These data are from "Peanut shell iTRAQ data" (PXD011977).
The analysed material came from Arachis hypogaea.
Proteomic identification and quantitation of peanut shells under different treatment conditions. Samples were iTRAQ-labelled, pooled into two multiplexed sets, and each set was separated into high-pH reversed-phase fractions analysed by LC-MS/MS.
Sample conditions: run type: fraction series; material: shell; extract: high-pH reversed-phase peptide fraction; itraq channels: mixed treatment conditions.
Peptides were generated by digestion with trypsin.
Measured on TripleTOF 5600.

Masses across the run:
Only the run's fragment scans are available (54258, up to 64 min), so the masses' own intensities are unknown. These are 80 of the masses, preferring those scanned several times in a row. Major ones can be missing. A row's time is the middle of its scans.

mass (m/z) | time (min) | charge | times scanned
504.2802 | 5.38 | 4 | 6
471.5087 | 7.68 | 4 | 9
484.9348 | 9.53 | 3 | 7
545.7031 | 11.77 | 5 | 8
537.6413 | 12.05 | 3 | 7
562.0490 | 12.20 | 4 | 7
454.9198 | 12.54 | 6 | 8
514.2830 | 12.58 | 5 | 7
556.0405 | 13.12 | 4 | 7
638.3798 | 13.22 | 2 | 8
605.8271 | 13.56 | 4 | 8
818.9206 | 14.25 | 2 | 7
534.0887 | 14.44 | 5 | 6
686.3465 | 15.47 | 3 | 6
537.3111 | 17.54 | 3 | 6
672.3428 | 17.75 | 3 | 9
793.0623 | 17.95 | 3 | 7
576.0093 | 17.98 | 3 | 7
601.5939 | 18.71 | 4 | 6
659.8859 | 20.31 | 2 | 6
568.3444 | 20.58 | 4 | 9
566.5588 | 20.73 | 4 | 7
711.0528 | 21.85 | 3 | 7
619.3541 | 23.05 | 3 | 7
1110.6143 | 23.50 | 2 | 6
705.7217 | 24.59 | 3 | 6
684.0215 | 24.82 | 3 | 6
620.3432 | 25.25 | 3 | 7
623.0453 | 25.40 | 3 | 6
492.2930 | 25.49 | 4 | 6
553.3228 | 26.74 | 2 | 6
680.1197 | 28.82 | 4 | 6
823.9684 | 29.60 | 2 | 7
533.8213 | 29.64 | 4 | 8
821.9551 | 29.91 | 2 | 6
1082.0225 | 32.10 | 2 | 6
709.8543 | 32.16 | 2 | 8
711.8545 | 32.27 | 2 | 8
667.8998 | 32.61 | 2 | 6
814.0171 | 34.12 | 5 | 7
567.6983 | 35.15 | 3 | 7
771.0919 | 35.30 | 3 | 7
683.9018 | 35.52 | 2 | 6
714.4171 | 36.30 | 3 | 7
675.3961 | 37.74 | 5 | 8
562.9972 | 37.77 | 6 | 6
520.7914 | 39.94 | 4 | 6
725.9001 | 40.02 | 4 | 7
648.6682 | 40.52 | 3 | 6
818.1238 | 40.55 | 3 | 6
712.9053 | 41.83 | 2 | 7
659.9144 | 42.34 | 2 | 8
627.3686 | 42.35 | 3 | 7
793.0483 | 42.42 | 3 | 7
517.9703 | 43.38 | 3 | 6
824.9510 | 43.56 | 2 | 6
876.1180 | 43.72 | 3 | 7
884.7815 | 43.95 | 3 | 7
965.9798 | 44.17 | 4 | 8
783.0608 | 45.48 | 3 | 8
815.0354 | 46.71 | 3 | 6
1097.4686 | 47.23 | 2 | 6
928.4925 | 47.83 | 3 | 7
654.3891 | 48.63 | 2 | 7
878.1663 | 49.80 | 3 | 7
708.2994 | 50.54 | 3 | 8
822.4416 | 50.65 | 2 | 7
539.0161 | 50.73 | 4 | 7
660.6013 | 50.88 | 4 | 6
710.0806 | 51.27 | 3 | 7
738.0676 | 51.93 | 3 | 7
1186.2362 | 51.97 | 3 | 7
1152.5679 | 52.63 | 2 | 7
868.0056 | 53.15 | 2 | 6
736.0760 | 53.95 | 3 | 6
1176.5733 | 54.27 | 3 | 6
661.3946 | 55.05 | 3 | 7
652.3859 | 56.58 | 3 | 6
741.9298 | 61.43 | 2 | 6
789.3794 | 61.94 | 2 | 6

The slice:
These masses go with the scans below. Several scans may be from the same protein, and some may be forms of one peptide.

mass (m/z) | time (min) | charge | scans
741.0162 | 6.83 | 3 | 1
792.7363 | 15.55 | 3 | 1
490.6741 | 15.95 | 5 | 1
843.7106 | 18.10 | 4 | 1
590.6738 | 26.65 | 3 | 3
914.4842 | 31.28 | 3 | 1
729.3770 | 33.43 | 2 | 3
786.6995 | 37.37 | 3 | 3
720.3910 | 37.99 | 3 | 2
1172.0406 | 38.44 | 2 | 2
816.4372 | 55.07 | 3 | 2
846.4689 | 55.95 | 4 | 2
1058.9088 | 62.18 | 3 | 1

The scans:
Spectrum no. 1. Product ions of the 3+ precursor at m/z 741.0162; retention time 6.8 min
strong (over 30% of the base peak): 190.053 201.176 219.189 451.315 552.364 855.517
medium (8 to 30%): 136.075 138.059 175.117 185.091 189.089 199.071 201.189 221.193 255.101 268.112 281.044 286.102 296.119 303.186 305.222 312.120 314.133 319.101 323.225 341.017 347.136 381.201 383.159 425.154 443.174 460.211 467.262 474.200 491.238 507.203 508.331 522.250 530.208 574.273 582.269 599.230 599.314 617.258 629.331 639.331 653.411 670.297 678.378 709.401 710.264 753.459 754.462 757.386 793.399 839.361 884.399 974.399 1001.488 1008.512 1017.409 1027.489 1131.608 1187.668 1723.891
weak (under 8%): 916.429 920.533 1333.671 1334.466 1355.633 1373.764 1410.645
Ranked matches:
1) [Acetyl]-M[Oxidation]EPSESESVGSSTTTTTK[iTRAQ8plex] (90%)
Protein: C3H1-type domain-containing protein (Ahy_A03g014008, A0A445DWR0)
Identified fragments:
m/z 190.053: b1
m/z 451.315: y1
m/z 552.364: y2
m/z 855.517: y5
m/z 653.411: y3
m/z 530.208: int(PSESE)
m/z 754.462: y4
m/z 319.101: b2
m/z 314.133: int(EPS)
m/z 443.174: int(EPSE)
m/z 678.378: y11-18^2+
m/z 1373.764: y11

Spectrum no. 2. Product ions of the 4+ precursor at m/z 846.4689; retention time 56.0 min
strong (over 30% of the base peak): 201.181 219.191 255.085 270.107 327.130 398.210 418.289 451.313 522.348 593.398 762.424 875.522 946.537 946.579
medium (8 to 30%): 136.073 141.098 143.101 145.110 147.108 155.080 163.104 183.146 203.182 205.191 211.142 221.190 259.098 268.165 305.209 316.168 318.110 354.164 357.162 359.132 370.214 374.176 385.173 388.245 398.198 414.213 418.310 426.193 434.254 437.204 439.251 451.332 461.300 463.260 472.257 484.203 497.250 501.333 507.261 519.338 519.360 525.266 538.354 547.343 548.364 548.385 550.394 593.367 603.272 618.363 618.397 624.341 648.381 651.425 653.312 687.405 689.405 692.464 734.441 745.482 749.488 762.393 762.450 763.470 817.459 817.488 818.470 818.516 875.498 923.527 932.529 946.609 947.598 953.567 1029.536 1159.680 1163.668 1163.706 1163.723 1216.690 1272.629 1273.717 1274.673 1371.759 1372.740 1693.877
Ranked matches:
1) [iTRAQ8plex]-ITENIAPGDGVVVFSMADVPLGFGVAAK[iTRAQ8plex] (99%)
Protein: 60S ribosome subunit biogenesis protein NIP7 homolog (Ahy_A04g017394, A0A444WN65)
Identified fragments:
m/z 946.537: b6
m/z 762.424: b4
m/z 327.130: int(PGDG)
m/z 451.313: y1
m/z 875.522: b5
m/z 418.289: b1
m/z 522.348: y2
m/z 593.398: y3
m/z 270.107: int(PGD)
m/z 426.193: int(PGDGV)
m/z 305.209: tag ion
m/z 268.165: int(PLG)
m/z 1163.706: y9
m/z 648.381: b3
m/z 749.488: y5
m/z 689.405: y11^2+
m/z 519.338: b2
m/z 525.266: int(PGDGVV)
m/z 692.464: y4
m/z 1371.759: b11
m/z 318.110: int(MAD)
m/z 953.567: y7
m/z 501.333: b2-18

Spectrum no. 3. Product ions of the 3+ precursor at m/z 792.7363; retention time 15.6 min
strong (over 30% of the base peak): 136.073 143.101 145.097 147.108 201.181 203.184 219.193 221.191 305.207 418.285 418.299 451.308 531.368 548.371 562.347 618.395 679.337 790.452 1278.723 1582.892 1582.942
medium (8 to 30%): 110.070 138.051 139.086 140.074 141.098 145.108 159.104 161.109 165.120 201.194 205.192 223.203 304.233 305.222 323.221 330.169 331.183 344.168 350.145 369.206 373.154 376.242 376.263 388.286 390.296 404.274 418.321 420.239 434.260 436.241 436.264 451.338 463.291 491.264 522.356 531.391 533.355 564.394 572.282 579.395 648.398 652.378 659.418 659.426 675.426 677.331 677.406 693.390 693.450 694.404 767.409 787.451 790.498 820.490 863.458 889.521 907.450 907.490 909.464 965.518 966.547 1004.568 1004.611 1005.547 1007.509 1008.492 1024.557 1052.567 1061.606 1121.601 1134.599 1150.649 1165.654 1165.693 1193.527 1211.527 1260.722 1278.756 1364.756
Ranked matches:
1) [iTRAQ8plex]-AGMDVEC[Carbamidomethyl]GSYLTEHAK[iTRAQ8plex] (90%)
Protein: Fibronectin type III-like domain-containing protein (Ahy_A08g038386, A0A445BTM1)
Identified fragments:
m/z 136.073: Imm-Y
m/z 679.337: b4
m/z 110.070: Imm-H
m/z 522.356: y2
m/z 1211.527: b9
m/z 889.521: y5
m/z 376.242: b1
m/z 1193.527: b9-18
m/z 1165.654: y7
m/z 659.418: y3
m/z 907.450: b6

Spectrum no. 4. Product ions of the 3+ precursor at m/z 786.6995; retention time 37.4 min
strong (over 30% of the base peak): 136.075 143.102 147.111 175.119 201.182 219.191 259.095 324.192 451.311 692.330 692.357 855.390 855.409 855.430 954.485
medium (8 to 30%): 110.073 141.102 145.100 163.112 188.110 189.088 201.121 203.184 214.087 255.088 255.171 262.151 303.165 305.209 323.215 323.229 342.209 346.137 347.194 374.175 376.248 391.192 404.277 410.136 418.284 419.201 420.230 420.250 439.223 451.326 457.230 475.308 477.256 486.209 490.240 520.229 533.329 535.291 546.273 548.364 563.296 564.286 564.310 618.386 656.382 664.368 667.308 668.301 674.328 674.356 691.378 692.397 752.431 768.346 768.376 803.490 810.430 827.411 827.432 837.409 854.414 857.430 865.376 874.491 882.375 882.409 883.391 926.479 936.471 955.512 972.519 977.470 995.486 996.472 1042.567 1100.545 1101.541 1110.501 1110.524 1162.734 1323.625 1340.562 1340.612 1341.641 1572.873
Ranked matches:
1) [iTRAQ8plex]-DGSQYVFM[Oxidation]DLNTFEESR (99%)
Protein: Elongation factor P (Ahy_B04g071471, A0A444ZKS3)
Identified fragments:
m/z 692.357: b4
m/z 136.075: Imm-Y
m/z 855.409: b5
m/z 175.119: y1
m/z 954.485: b6
m/z 477.256: b2
m/z 305.209: tag ion
m/z 391.192: y3
m/z 1110.501: y9
m/z 262.151: y2
m/z 768.346: y6
m/z 564.286: b3
m/z 827.411: a5
m/z 546.273: b3-18
m/z 520.229: y4
m/z 882.409: y7
m/z 936.471: b6-18
m/z 865.376: y7-17
m/z 674.328: b4-18
m/z 977.470: y8-18
m/z 926.479: a6
m/z 995.486: y8
m/z 667.308: y5
m/z 1340.612: y11-64
m/z 410.136: int(FM[Oxidation]D)
m/z 837.409: b5-18
m/z 1101.541: b7

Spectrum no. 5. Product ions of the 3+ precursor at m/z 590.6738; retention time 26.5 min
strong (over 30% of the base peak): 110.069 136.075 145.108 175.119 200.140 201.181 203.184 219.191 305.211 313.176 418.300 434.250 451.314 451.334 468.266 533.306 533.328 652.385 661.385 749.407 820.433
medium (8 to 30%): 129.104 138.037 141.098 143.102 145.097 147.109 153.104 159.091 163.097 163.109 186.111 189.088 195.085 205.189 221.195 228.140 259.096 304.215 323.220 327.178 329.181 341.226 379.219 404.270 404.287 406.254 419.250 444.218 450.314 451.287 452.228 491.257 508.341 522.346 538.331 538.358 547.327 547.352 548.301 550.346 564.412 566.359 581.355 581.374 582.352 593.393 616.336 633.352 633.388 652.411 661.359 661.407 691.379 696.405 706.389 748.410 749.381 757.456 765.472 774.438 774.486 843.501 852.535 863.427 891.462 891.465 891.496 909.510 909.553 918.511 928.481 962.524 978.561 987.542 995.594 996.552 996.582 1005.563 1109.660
Ranked matches:
1) [iTRAQ8plex]-LDQLSGSLAIGHVR (99%)
Protein: amidophosphoribosyltransferase (Ahy_A03g016364, A0A445E319)
Identified fragments:
m/z 418.300: b1
m/z 305.211: tag ion
m/z 533.328: b2
m/z 661.385: b3
m/z 110.069: Imm-H
m/z 652.385: y6
m/z 468.266: y4
m/z 175.119: y1
m/z 581.355: y5
m/z 996.552: y10
m/z 909.510: y9
m/z 633.388: a3
m/z 1005.563: b7
m/z 987.542: b7-18
m/z 765.472: y7
m/z 978.561: y10-18
m/z 918.511: b6
m/z 1109.660: y11
m/z 329.181: int(QLS)
m/z 843.501: b5-18

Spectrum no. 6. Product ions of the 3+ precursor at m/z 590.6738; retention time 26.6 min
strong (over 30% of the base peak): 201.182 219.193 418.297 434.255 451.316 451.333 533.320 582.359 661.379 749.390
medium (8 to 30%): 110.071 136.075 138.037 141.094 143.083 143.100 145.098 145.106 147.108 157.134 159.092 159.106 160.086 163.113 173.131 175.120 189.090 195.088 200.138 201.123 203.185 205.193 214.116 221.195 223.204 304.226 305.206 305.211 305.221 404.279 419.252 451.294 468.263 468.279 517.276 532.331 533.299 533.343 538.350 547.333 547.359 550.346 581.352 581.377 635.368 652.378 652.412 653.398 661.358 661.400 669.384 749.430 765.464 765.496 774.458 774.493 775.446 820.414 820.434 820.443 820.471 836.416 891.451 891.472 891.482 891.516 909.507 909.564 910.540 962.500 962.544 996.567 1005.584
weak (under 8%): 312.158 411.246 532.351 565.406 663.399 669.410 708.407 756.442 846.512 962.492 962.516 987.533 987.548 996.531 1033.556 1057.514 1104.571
Same precursor as scan 5 and at about the same time. Recurring here: that scan's b2, b3, y1, y4, y5, y6, y7 and y10.
Ranked matches:
1) [iTRAQ8plex]-LDQLSGSLAIGHVR (99%)
Protein: amidophosphoribosyltransferase (Ahy_A03g016364, A0A445E319)
Identified fragments:
m/z 533.320: b2
m/z 418.297: b1
m/z 661.379: b3
m/z 652.378: y6
m/z 468.263: y4
m/z 110.071: Imm-H
m/z 175.120: y1
m/z 996.567: y10
m/z 774.458: b4
m/z 581.352: y5
m/z 305.211: tag ion
m/z 765.464: y7
m/z 891.516: y9-18
m/z 635.368: y6-17
m/z 411.246: y3
m/z 987.548: b7-18
m/z 756.442: b4-18
Probable second peptide in the scan: [iTRAQ8plex]-ELSDAAAAALSENGSSMK[iTRAQ8plex] (4+), giving y1 451.316, b2 547.333, y2 582.359, y3 669.384, b4 749.390, b5 820.434, b6 891.472, b7 962.500

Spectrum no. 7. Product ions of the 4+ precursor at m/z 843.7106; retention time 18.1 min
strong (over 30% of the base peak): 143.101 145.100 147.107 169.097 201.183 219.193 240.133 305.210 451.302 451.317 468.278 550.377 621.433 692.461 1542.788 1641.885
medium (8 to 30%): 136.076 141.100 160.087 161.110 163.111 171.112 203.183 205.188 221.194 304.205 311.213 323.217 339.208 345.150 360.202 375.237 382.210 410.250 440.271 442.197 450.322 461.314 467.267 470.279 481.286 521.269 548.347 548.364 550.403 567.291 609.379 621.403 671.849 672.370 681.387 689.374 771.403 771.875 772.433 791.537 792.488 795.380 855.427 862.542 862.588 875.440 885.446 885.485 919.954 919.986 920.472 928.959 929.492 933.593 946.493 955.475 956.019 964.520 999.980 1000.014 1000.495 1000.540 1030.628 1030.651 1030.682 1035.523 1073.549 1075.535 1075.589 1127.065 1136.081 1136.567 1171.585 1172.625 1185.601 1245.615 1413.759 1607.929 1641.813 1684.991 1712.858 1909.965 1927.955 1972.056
Ranked matches:
1) [iTRAQ8plex]-YPDDK[iTRAQ8plex]DAEVAGSAAAGSGAPAAVAAVK[iTRAQ8plex] (99%)
Protein: UspA domain-containing protein (Ahy_B08g092864, A0A444Y4T5)
Identified fragments:
m/z 468.278: b1
m/z 451.317: y1
m/z 240.133: int(APA)
m/z 692.461: y4
m/z 621.433: y3
m/z 1542.788: b8
m/z 305.210: tag ion
m/z 550.377: y2
m/z 1641.885: b9
m/z 1927.955: b13
m/z 1030.651: y8
m/z 791.537: y5
m/z 311.213: y3^2+
m/z 920.472: b12-17^2+
m/z 933.593: y7
m/z 1413.759: b7
m/z 1171.585: b19^2+
m/z 919.986: b12-18^2+
m/z 885.446: b11^2+
m/z 136.076: Imm-Y
m/z 928.959: b12^2+
m/z 1136.081: b18^2+
m/z 1909.965: b13-18
m/z 1000.014: b14^2+
m/z 875.440: int(PDDK[iTRAQ8plex]D)
m/z 795.380: b4
m/z 1127.065: b18-18^2+
m/z 955.475: b13-18^2+
m/z 1035.523: b15^2+
m/z 671.849: b6^2+

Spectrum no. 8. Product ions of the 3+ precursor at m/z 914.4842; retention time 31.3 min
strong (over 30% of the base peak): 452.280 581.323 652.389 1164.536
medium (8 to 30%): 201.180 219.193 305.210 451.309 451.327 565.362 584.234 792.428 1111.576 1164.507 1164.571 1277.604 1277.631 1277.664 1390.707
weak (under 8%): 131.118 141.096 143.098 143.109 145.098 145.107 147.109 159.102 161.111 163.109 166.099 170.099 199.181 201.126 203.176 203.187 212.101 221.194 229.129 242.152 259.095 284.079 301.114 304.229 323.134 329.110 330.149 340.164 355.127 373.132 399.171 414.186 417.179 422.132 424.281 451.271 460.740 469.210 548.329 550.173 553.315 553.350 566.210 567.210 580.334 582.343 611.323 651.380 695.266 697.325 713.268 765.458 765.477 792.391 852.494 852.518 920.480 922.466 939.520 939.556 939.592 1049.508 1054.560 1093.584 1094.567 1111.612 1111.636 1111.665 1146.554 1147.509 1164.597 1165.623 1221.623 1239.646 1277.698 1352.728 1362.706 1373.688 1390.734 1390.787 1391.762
Ranked matches: no reliable match
Several fragments fit a peptide of similar m/z: [iTRAQ8plex]-FEPNQEDLILQGDSSISNK[iTRAQ8plex] (3+), giving y2 565.362, b2 581.323, y3 652.389, y4 765.477, b5 920.480, y9 1239.646, b8 1277.631, y10 1352.728, b9 1390.707

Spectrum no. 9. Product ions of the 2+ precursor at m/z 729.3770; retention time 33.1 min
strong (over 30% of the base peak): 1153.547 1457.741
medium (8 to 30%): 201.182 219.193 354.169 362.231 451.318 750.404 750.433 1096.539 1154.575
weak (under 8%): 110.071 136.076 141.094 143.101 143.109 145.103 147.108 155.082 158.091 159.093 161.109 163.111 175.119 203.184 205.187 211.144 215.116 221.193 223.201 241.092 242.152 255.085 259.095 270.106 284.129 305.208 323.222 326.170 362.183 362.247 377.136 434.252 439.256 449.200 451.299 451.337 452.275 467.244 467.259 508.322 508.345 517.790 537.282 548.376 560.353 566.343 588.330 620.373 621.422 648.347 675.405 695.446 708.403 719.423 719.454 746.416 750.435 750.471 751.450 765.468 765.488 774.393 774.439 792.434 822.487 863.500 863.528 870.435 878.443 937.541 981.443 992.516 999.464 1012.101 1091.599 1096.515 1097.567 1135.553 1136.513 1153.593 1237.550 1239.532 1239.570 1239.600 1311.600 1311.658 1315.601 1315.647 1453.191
Ranked matches:
1) [iTRAQ8plex]-GPEWFASFGR (90%)
Protein: NADH dehydrogenase [ubiquinone] flavoprotein 1, mitochondrial (DS421_19g659390, A0A6B9VDM5)
Identified fragments:
m/z 1457.741: precursor
m/z 362.231: b1
m/z 1096.515: y9
m/z 870.435: y7
m/z 159.093: Imm-W
m/z 175.119: y1
m/z 537.282: y5
m/z 588.330: b3
m/z 774.393: b4
m/z 215.116: y2-17
m/z 362.183: y3-17
m/z 999.464: y8
m/z 158.091: y1-17
m/z 746.416: a4
m/z 992.516: b6
m/z 981.443: y8-18

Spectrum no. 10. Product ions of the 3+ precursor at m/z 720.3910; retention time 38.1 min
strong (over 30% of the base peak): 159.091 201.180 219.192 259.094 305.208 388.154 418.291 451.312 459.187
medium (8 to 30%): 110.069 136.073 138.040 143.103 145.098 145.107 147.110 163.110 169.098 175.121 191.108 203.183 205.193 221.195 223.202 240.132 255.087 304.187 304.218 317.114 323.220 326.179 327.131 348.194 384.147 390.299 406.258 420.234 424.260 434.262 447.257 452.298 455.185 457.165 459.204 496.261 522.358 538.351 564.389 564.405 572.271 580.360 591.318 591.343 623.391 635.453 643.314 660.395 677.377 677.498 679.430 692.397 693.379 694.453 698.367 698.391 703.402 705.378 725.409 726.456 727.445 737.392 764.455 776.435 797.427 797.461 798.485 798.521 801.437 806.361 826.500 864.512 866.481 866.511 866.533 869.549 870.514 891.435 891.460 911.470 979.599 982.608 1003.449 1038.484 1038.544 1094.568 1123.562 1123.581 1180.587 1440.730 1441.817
Ranked matches:
1) [iTRAQ8plex]-LPFGFIGPNN[Deamidated]VC[Carbamidomethyl]SK[iTRAQ8plex] (50%)
2) [iTRAQ8plex]-LPFGFIGPN[Deamidated]NVC[Carbamidomethyl]SK[iTRAQ8plex] (50%)
Protein: Fibronectin type III-like domain-containing protein (Ahy_A08g038386, A0A445BTM1)
Identified fragments for the first candidate:
m/z 451.312: y1
m/z 418.291: b1
m/z 866.511: b5
m/z 1180.587: y8
m/z 538.351: y2
m/z 797.461: y4
m/z 698.391: y3
m/z 1440.730: y10
m/z 979.599: b6
m/z 390.299: a1
m/z 1123.581: y7

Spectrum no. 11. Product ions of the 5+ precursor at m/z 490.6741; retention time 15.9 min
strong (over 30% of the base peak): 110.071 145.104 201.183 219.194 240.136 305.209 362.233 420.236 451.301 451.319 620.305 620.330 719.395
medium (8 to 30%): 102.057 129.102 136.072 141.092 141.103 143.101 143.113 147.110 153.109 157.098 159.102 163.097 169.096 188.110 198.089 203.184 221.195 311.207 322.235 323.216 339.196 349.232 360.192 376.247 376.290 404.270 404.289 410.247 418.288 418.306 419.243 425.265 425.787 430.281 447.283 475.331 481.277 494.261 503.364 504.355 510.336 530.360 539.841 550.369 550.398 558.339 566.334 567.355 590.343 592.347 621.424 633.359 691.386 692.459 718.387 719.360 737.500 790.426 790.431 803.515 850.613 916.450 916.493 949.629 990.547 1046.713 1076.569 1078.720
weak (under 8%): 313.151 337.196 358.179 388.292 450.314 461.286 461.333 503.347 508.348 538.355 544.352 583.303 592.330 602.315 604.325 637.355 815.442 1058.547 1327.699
Relative to scan 7, this peptide measures about 922.48 Da lighter. Shared peaks include that scan's y1, y3 and y4. Shifted by that mass: scan 7's b9 to 719.395 (b4 here).
Ranked matches:
1) [iTRAQ8plex]-DAEVAGSAAAGSGAPAAVAAVK[iTRAQ8plex] (90%)
Protein: UspA domain-containing protein (Ahy_B08g092864, A0A444Y4T5)
Identified fragments:
m/z 620.330: b3
m/z 451.319: y1
m/z 420.236: b1
m/z 719.395: b4
m/z 240.136: int(APA)
m/z 692.459: y4
m/z 621.424: y3
m/z 916.450: b7-18
m/z 481.277: int(PAAVAA)
m/z 790.426: b5
m/z 1076.569: b9
m/z 592.330: a3
m/z 1058.547: b9-18
m/z 602.315: b3-18
m/z 313.151: int(SGAP)

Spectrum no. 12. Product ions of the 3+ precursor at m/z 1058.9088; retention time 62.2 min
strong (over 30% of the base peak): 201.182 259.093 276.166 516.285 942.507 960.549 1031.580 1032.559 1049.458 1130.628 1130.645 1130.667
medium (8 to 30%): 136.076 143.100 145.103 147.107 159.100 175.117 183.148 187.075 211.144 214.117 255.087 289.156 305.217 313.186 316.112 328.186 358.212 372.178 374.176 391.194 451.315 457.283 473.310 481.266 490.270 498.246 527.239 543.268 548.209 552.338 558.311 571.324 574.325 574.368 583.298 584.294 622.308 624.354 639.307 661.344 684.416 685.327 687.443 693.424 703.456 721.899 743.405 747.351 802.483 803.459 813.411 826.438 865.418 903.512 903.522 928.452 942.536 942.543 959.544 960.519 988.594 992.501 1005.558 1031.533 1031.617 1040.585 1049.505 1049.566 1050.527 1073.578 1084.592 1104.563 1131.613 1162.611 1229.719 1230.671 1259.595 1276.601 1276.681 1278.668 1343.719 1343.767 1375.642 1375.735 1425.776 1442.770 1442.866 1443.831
Ranked matches:
1) [iTRAQ8plex]-PATLDTGAVVNVPLFVNIGEEIMVDTR (99%)
Protein: Elongation factor P (Ahy_B04g071471, A0A444ZKS3)
Identified fragments:
m/z 276.166: y2
m/z 1031.580: b8
m/z 1130.628: b9
m/z 942.507: b7-18
m/z 175.117: y1
m/z 305.217: tag ion
m/z 358.212: int(PLF)
m/z 571.324: int(PLFVN)
m/z 802.483: b5
m/z 374.176: y3-17
m/z 391.194: y3
m/z 1229.719: b10
m/z 687.443: b4
m/z 960.519: b7
m/z 684.416: int(PLFVNI)
m/z 473.310: b2
m/z 490.270: y4
m/z 1343.767: b11
m/z 1049.505: y9
m/z 1276.601: y11
m/z 372.178: int(EEI)
m/z 1259.595: y11-17
m/z 457.283: int(VPLF)
m/z 1425.776: b12-17
m/z 903.512: b6

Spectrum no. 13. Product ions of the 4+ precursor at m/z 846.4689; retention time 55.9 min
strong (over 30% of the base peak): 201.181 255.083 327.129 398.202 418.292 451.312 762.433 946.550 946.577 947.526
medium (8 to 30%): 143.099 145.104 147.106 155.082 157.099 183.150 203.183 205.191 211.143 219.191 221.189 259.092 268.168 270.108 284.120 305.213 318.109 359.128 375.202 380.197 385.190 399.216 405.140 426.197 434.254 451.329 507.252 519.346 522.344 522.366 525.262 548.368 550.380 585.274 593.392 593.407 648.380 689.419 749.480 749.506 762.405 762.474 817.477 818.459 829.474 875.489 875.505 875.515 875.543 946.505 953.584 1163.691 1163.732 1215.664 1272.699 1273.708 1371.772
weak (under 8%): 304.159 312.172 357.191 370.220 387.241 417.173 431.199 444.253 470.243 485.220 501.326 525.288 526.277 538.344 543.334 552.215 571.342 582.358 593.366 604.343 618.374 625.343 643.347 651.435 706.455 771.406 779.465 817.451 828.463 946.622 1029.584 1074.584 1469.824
Same precursor as scan 2 and at about the same time. Recurring here: that scan's b5, b6, y1, y3, y5, y7, y9 and y11^2+.
Ranked matches:
1) [iTRAQ8plex]-ITENIAPGDGVVVFSMADVPLGFGVAAK[iTRAQ8plex] (90%)
Protein: 60S ribosome subunit biogenesis protein NIP7 homolog (Ahy_A04g017394, A0A444WN65)
Identified fragments:
m/z 946.550: b6
m/z 762.433: b4
m/z 451.312: y1
m/z 327.129: int(PGDG)
m/z 418.292: b1
m/z 593.392: y3
m/z 426.197: int(PGDGV)
m/z 270.108: int(PGD)
m/z 305.213: tag ion
m/z 875.515: b5
m/z 648.380: b3
m/z 749.480: y5
m/z 953.584: y7
m/z 268.168: int(PLG)
m/z 519.346: b2
m/z 689.419: y11^2+
m/z 1163.691: y9
m/z 375.202: int(LGFG)
m/z 1215.664: b9
m/z 501.326: b2-18
m/z 582.358: y9^2+

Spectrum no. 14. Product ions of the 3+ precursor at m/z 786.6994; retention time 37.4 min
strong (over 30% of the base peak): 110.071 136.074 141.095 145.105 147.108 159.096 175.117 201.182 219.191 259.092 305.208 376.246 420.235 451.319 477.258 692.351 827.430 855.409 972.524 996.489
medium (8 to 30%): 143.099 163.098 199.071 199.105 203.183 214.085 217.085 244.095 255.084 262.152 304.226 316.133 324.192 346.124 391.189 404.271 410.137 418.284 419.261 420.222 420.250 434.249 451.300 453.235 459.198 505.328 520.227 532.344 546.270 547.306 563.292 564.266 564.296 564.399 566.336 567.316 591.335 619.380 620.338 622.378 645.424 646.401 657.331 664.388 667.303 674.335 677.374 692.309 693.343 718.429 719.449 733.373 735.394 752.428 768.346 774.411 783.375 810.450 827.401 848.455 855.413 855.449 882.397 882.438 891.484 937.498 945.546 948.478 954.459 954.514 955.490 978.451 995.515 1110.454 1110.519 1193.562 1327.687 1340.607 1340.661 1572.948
Same precursor as scan 4 and at about the same time. Recurring here: scan 4's y1, y2, y3, y4, y5, y6, y7 and y9.
Ranked matches:
1) [iTRAQ8plex]-DGSQYVFM[Oxidation]DLNTFEESR (99%)
Protein: Elongation factor P (Ahy_B04g071471, A0A444ZKS3)
Identified fragments:
m/z 136.074: Imm-Y
m/z 692.351: b4
m/z 420.235: b1
m/z 175.117: y1
m/z 477.258: b2
m/z 882.397: y7
m/z 674.335: b4-18
m/z 262.152: y2
m/z 564.296: b3
m/z 768.346: y6
m/z 391.189: y3
m/z 520.227: y4
m/z 1340.607: y11-64
m/z 855.413: b5
m/z 667.303: y5
m/z 1110.519: y9
m/z 978.451: y8-17

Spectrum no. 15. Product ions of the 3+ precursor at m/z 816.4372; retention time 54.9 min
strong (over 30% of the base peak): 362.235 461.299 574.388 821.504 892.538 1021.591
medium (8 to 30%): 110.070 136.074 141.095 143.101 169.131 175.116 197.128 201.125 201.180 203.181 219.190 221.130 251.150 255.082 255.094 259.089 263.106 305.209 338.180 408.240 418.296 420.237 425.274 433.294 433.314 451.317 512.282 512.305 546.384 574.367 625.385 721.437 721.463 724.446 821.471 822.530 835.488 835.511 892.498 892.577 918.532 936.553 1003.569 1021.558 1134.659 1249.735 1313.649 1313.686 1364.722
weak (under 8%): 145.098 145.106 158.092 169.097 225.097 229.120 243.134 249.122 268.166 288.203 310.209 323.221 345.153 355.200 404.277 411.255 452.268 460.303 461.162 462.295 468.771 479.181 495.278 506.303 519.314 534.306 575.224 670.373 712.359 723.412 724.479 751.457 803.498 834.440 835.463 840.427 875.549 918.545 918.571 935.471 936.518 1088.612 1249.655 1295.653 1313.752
Ranked matches:
1) [iTRAQ8plex]-GVIFNTFDDLEAPVLSHLR (90%)
Protein: Glycosyltransferase (Ahy_Scaffold1g107493, A0A444WVV9)
Identified fragments:
m/z 821.504: y7
m/z 574.388: b3
m/z 461.299: b2
m/z 1021.591: y9
m/z 892.538: y8
m/z 362.235: b1
m/z 721.463: b4
m/z 835.488: b5
m/z 625.385: y5
m/z 175.116: y1
m/z 433.314: a2
m/z 201.125: int(LS)
m/z 197.128: int(PV)
m/z 1313.686: b9
m/z 110.070: Imm-H
m/z 936.553: b6
m/z 1364.722: y12
m/z 546.384: a3
m/z 1134.659: y10
m/z 1003.569: y9-18
m/z 263.106: int(FD)
m/z 724.446: y6
m/z 221.130: int(TF-28)
m/z 251.150: int(HL)
m/z 918.532: b6-18
m/z 408.240: y3-17
m/z 225.097: int(SH)
m/z 243.134: int(LE)
m/z 268.166: int(APV)
m/z 411.255: y7^2+
m/z 288.203: y2
m/z 158.092: y1-17
m/z 229.120: int(DL)
m/z 1295.653: b9-18
m/z 169.097: int(AP)
m/z 249.122: int(TF)
m/z 803.498: y7-18
m/z 479.181: int(TFDD)
m/z 534.306: int(PVLSH)

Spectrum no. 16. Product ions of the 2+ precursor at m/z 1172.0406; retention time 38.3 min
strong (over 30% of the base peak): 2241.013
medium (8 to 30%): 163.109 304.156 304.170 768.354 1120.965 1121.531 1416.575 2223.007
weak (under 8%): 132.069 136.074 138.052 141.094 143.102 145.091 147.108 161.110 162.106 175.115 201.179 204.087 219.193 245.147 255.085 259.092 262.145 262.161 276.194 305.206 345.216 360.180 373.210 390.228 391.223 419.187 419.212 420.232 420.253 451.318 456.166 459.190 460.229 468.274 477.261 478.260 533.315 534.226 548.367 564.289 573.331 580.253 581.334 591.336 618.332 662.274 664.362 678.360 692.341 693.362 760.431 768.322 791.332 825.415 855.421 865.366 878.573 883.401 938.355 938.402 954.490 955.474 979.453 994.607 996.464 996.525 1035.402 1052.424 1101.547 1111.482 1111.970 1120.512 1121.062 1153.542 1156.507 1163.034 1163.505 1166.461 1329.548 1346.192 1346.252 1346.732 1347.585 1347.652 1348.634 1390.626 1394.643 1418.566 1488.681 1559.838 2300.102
Against scan 14, this peptide measures about 15.01 Da lighter. Recurring here: scan 14's b1, b2, b3, b4, b5 and y6.
Ranked matches:
1) [iTRAQ8plex]-DGSQYVFMDLN[Deamidated]TFEESR (90%)
Protein: Elongation factor P (Ahy_B04g071471, A0A444ZKS3)
Identified fragments:
m/z 768.354: y6
m/z 420.232: b1
m/z 996.464: y8
m/z 954.490: b6
m/z 855.421: b5
m/z 692.341: b4
m/z 1111.482: y9
m/z 1163.034: precursor-18^2+
m/z 477.261: b2
m/z 1163.505: precursor-17^2+
m/z 865.366: y7-18
m/z 564.289: b3
m/z 1101.547: b7
m/z 979.453: y8-17
m/z 136.074: Imm-Y
m/z 1488.681: y12

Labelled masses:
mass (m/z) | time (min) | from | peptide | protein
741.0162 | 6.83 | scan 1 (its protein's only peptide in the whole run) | [Acetyl]-M[Oxidation]EPSESESVGSSTTTTTK[iTRAQ8plex] | C3H1-type domain-containing protein (A0A445DWR0) (rests on one peptide)
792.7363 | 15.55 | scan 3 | [iTRAQ8plex]-AGMDVEC[Carbamidomethyl]GSYLTEHAK[iTRAQ8plex] | Fibronectin type III-like domain-containing protein (A0A445BTM1)
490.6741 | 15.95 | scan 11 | [iTRAQ8plex]-DAEVAGSAAAGSGAPAAVAAVK[iTRAQ8plex] | UspA domain-containing protein (A0A444Y4T5)
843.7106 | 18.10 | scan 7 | [iTRAQ8plex]-YPDDK[iTRAQ8plex]DAEVAGSAAAGSGAPAAVAAVK[iTRAQ8plex] | UspA domain-containing protein (A0A444Y4T5)
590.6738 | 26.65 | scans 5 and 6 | [iTRAQ8plex]-LDQLSGSLAIGHVR | amidophosphoribosyltransferase (A0A445E319)
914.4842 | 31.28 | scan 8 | not assigned | -
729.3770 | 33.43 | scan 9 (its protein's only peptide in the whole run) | [iTRAQ8plex]-GPEWFASFGR | NADH dehydrogenase [ubiquinone] flavoprotein 1, mitochondrial (A0A6B9VDM5) (rests on one peptide)
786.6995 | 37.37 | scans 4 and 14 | [iTRAQ8plex]-DGSQYVFM[Oxidation]DLNTFEESR | Elongation factor P (A0A444ZKS3)
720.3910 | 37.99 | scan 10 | [iTRAQ8plex]-LPFGFIGPNN[Deamidated]VC[Carbamidomethyl]SK[iTRAQ8plex] (site uncertain) | Fibronectin type III-like domain-containing protein (A0A445BTM1)
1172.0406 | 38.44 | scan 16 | [iTRAQ8plex]-DGSQYVFMDLN[Deamidated]TFEESR | Elongation factor P (A0A444ZKS3)
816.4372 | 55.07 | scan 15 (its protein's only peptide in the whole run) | [iTRAQ8plex]-GVIFNTFDDLEAPVLSHLR | Glycosyltransferase (A0A444WVV9) (rests on one peptide)
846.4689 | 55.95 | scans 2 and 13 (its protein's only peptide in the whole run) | [iTRAQ8plex]-ITENIAPGDGVVVFSMADVPLGFGVAAK[iTRAQ8plex] | 60S ribosome subunit biogenesis protein NIP7 homolog (A0A444WN65) (rests on one peptide)
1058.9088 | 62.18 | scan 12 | [iTRAQ8plex]-PATLDTGAVVNVPLFVNIGEEIMVDTR | Elongation factor P (A0A444ZKS3)

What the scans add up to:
- Scans 3 and 10: 2 peptides of Fibronectin type III-like domain-containing protein (Ahy_A08g038386, A0A445BTM1). These scans cover residues 320-335 and 372-385 of its 775 residues.
- Scans 4, 12, 14 and 16: 2 peptides of Elongation factor P (Ahy_B04g071471, A0A444ZKS3). These scans cover residues 128-144 and 203-229 of its 237 residues.
- Scans 7 and 11: 2 peptides of UspA domain-containing protein (Ahy_B08g092864, A0A444Y4T5). These scans cover residues 206-232 of its 249 residues.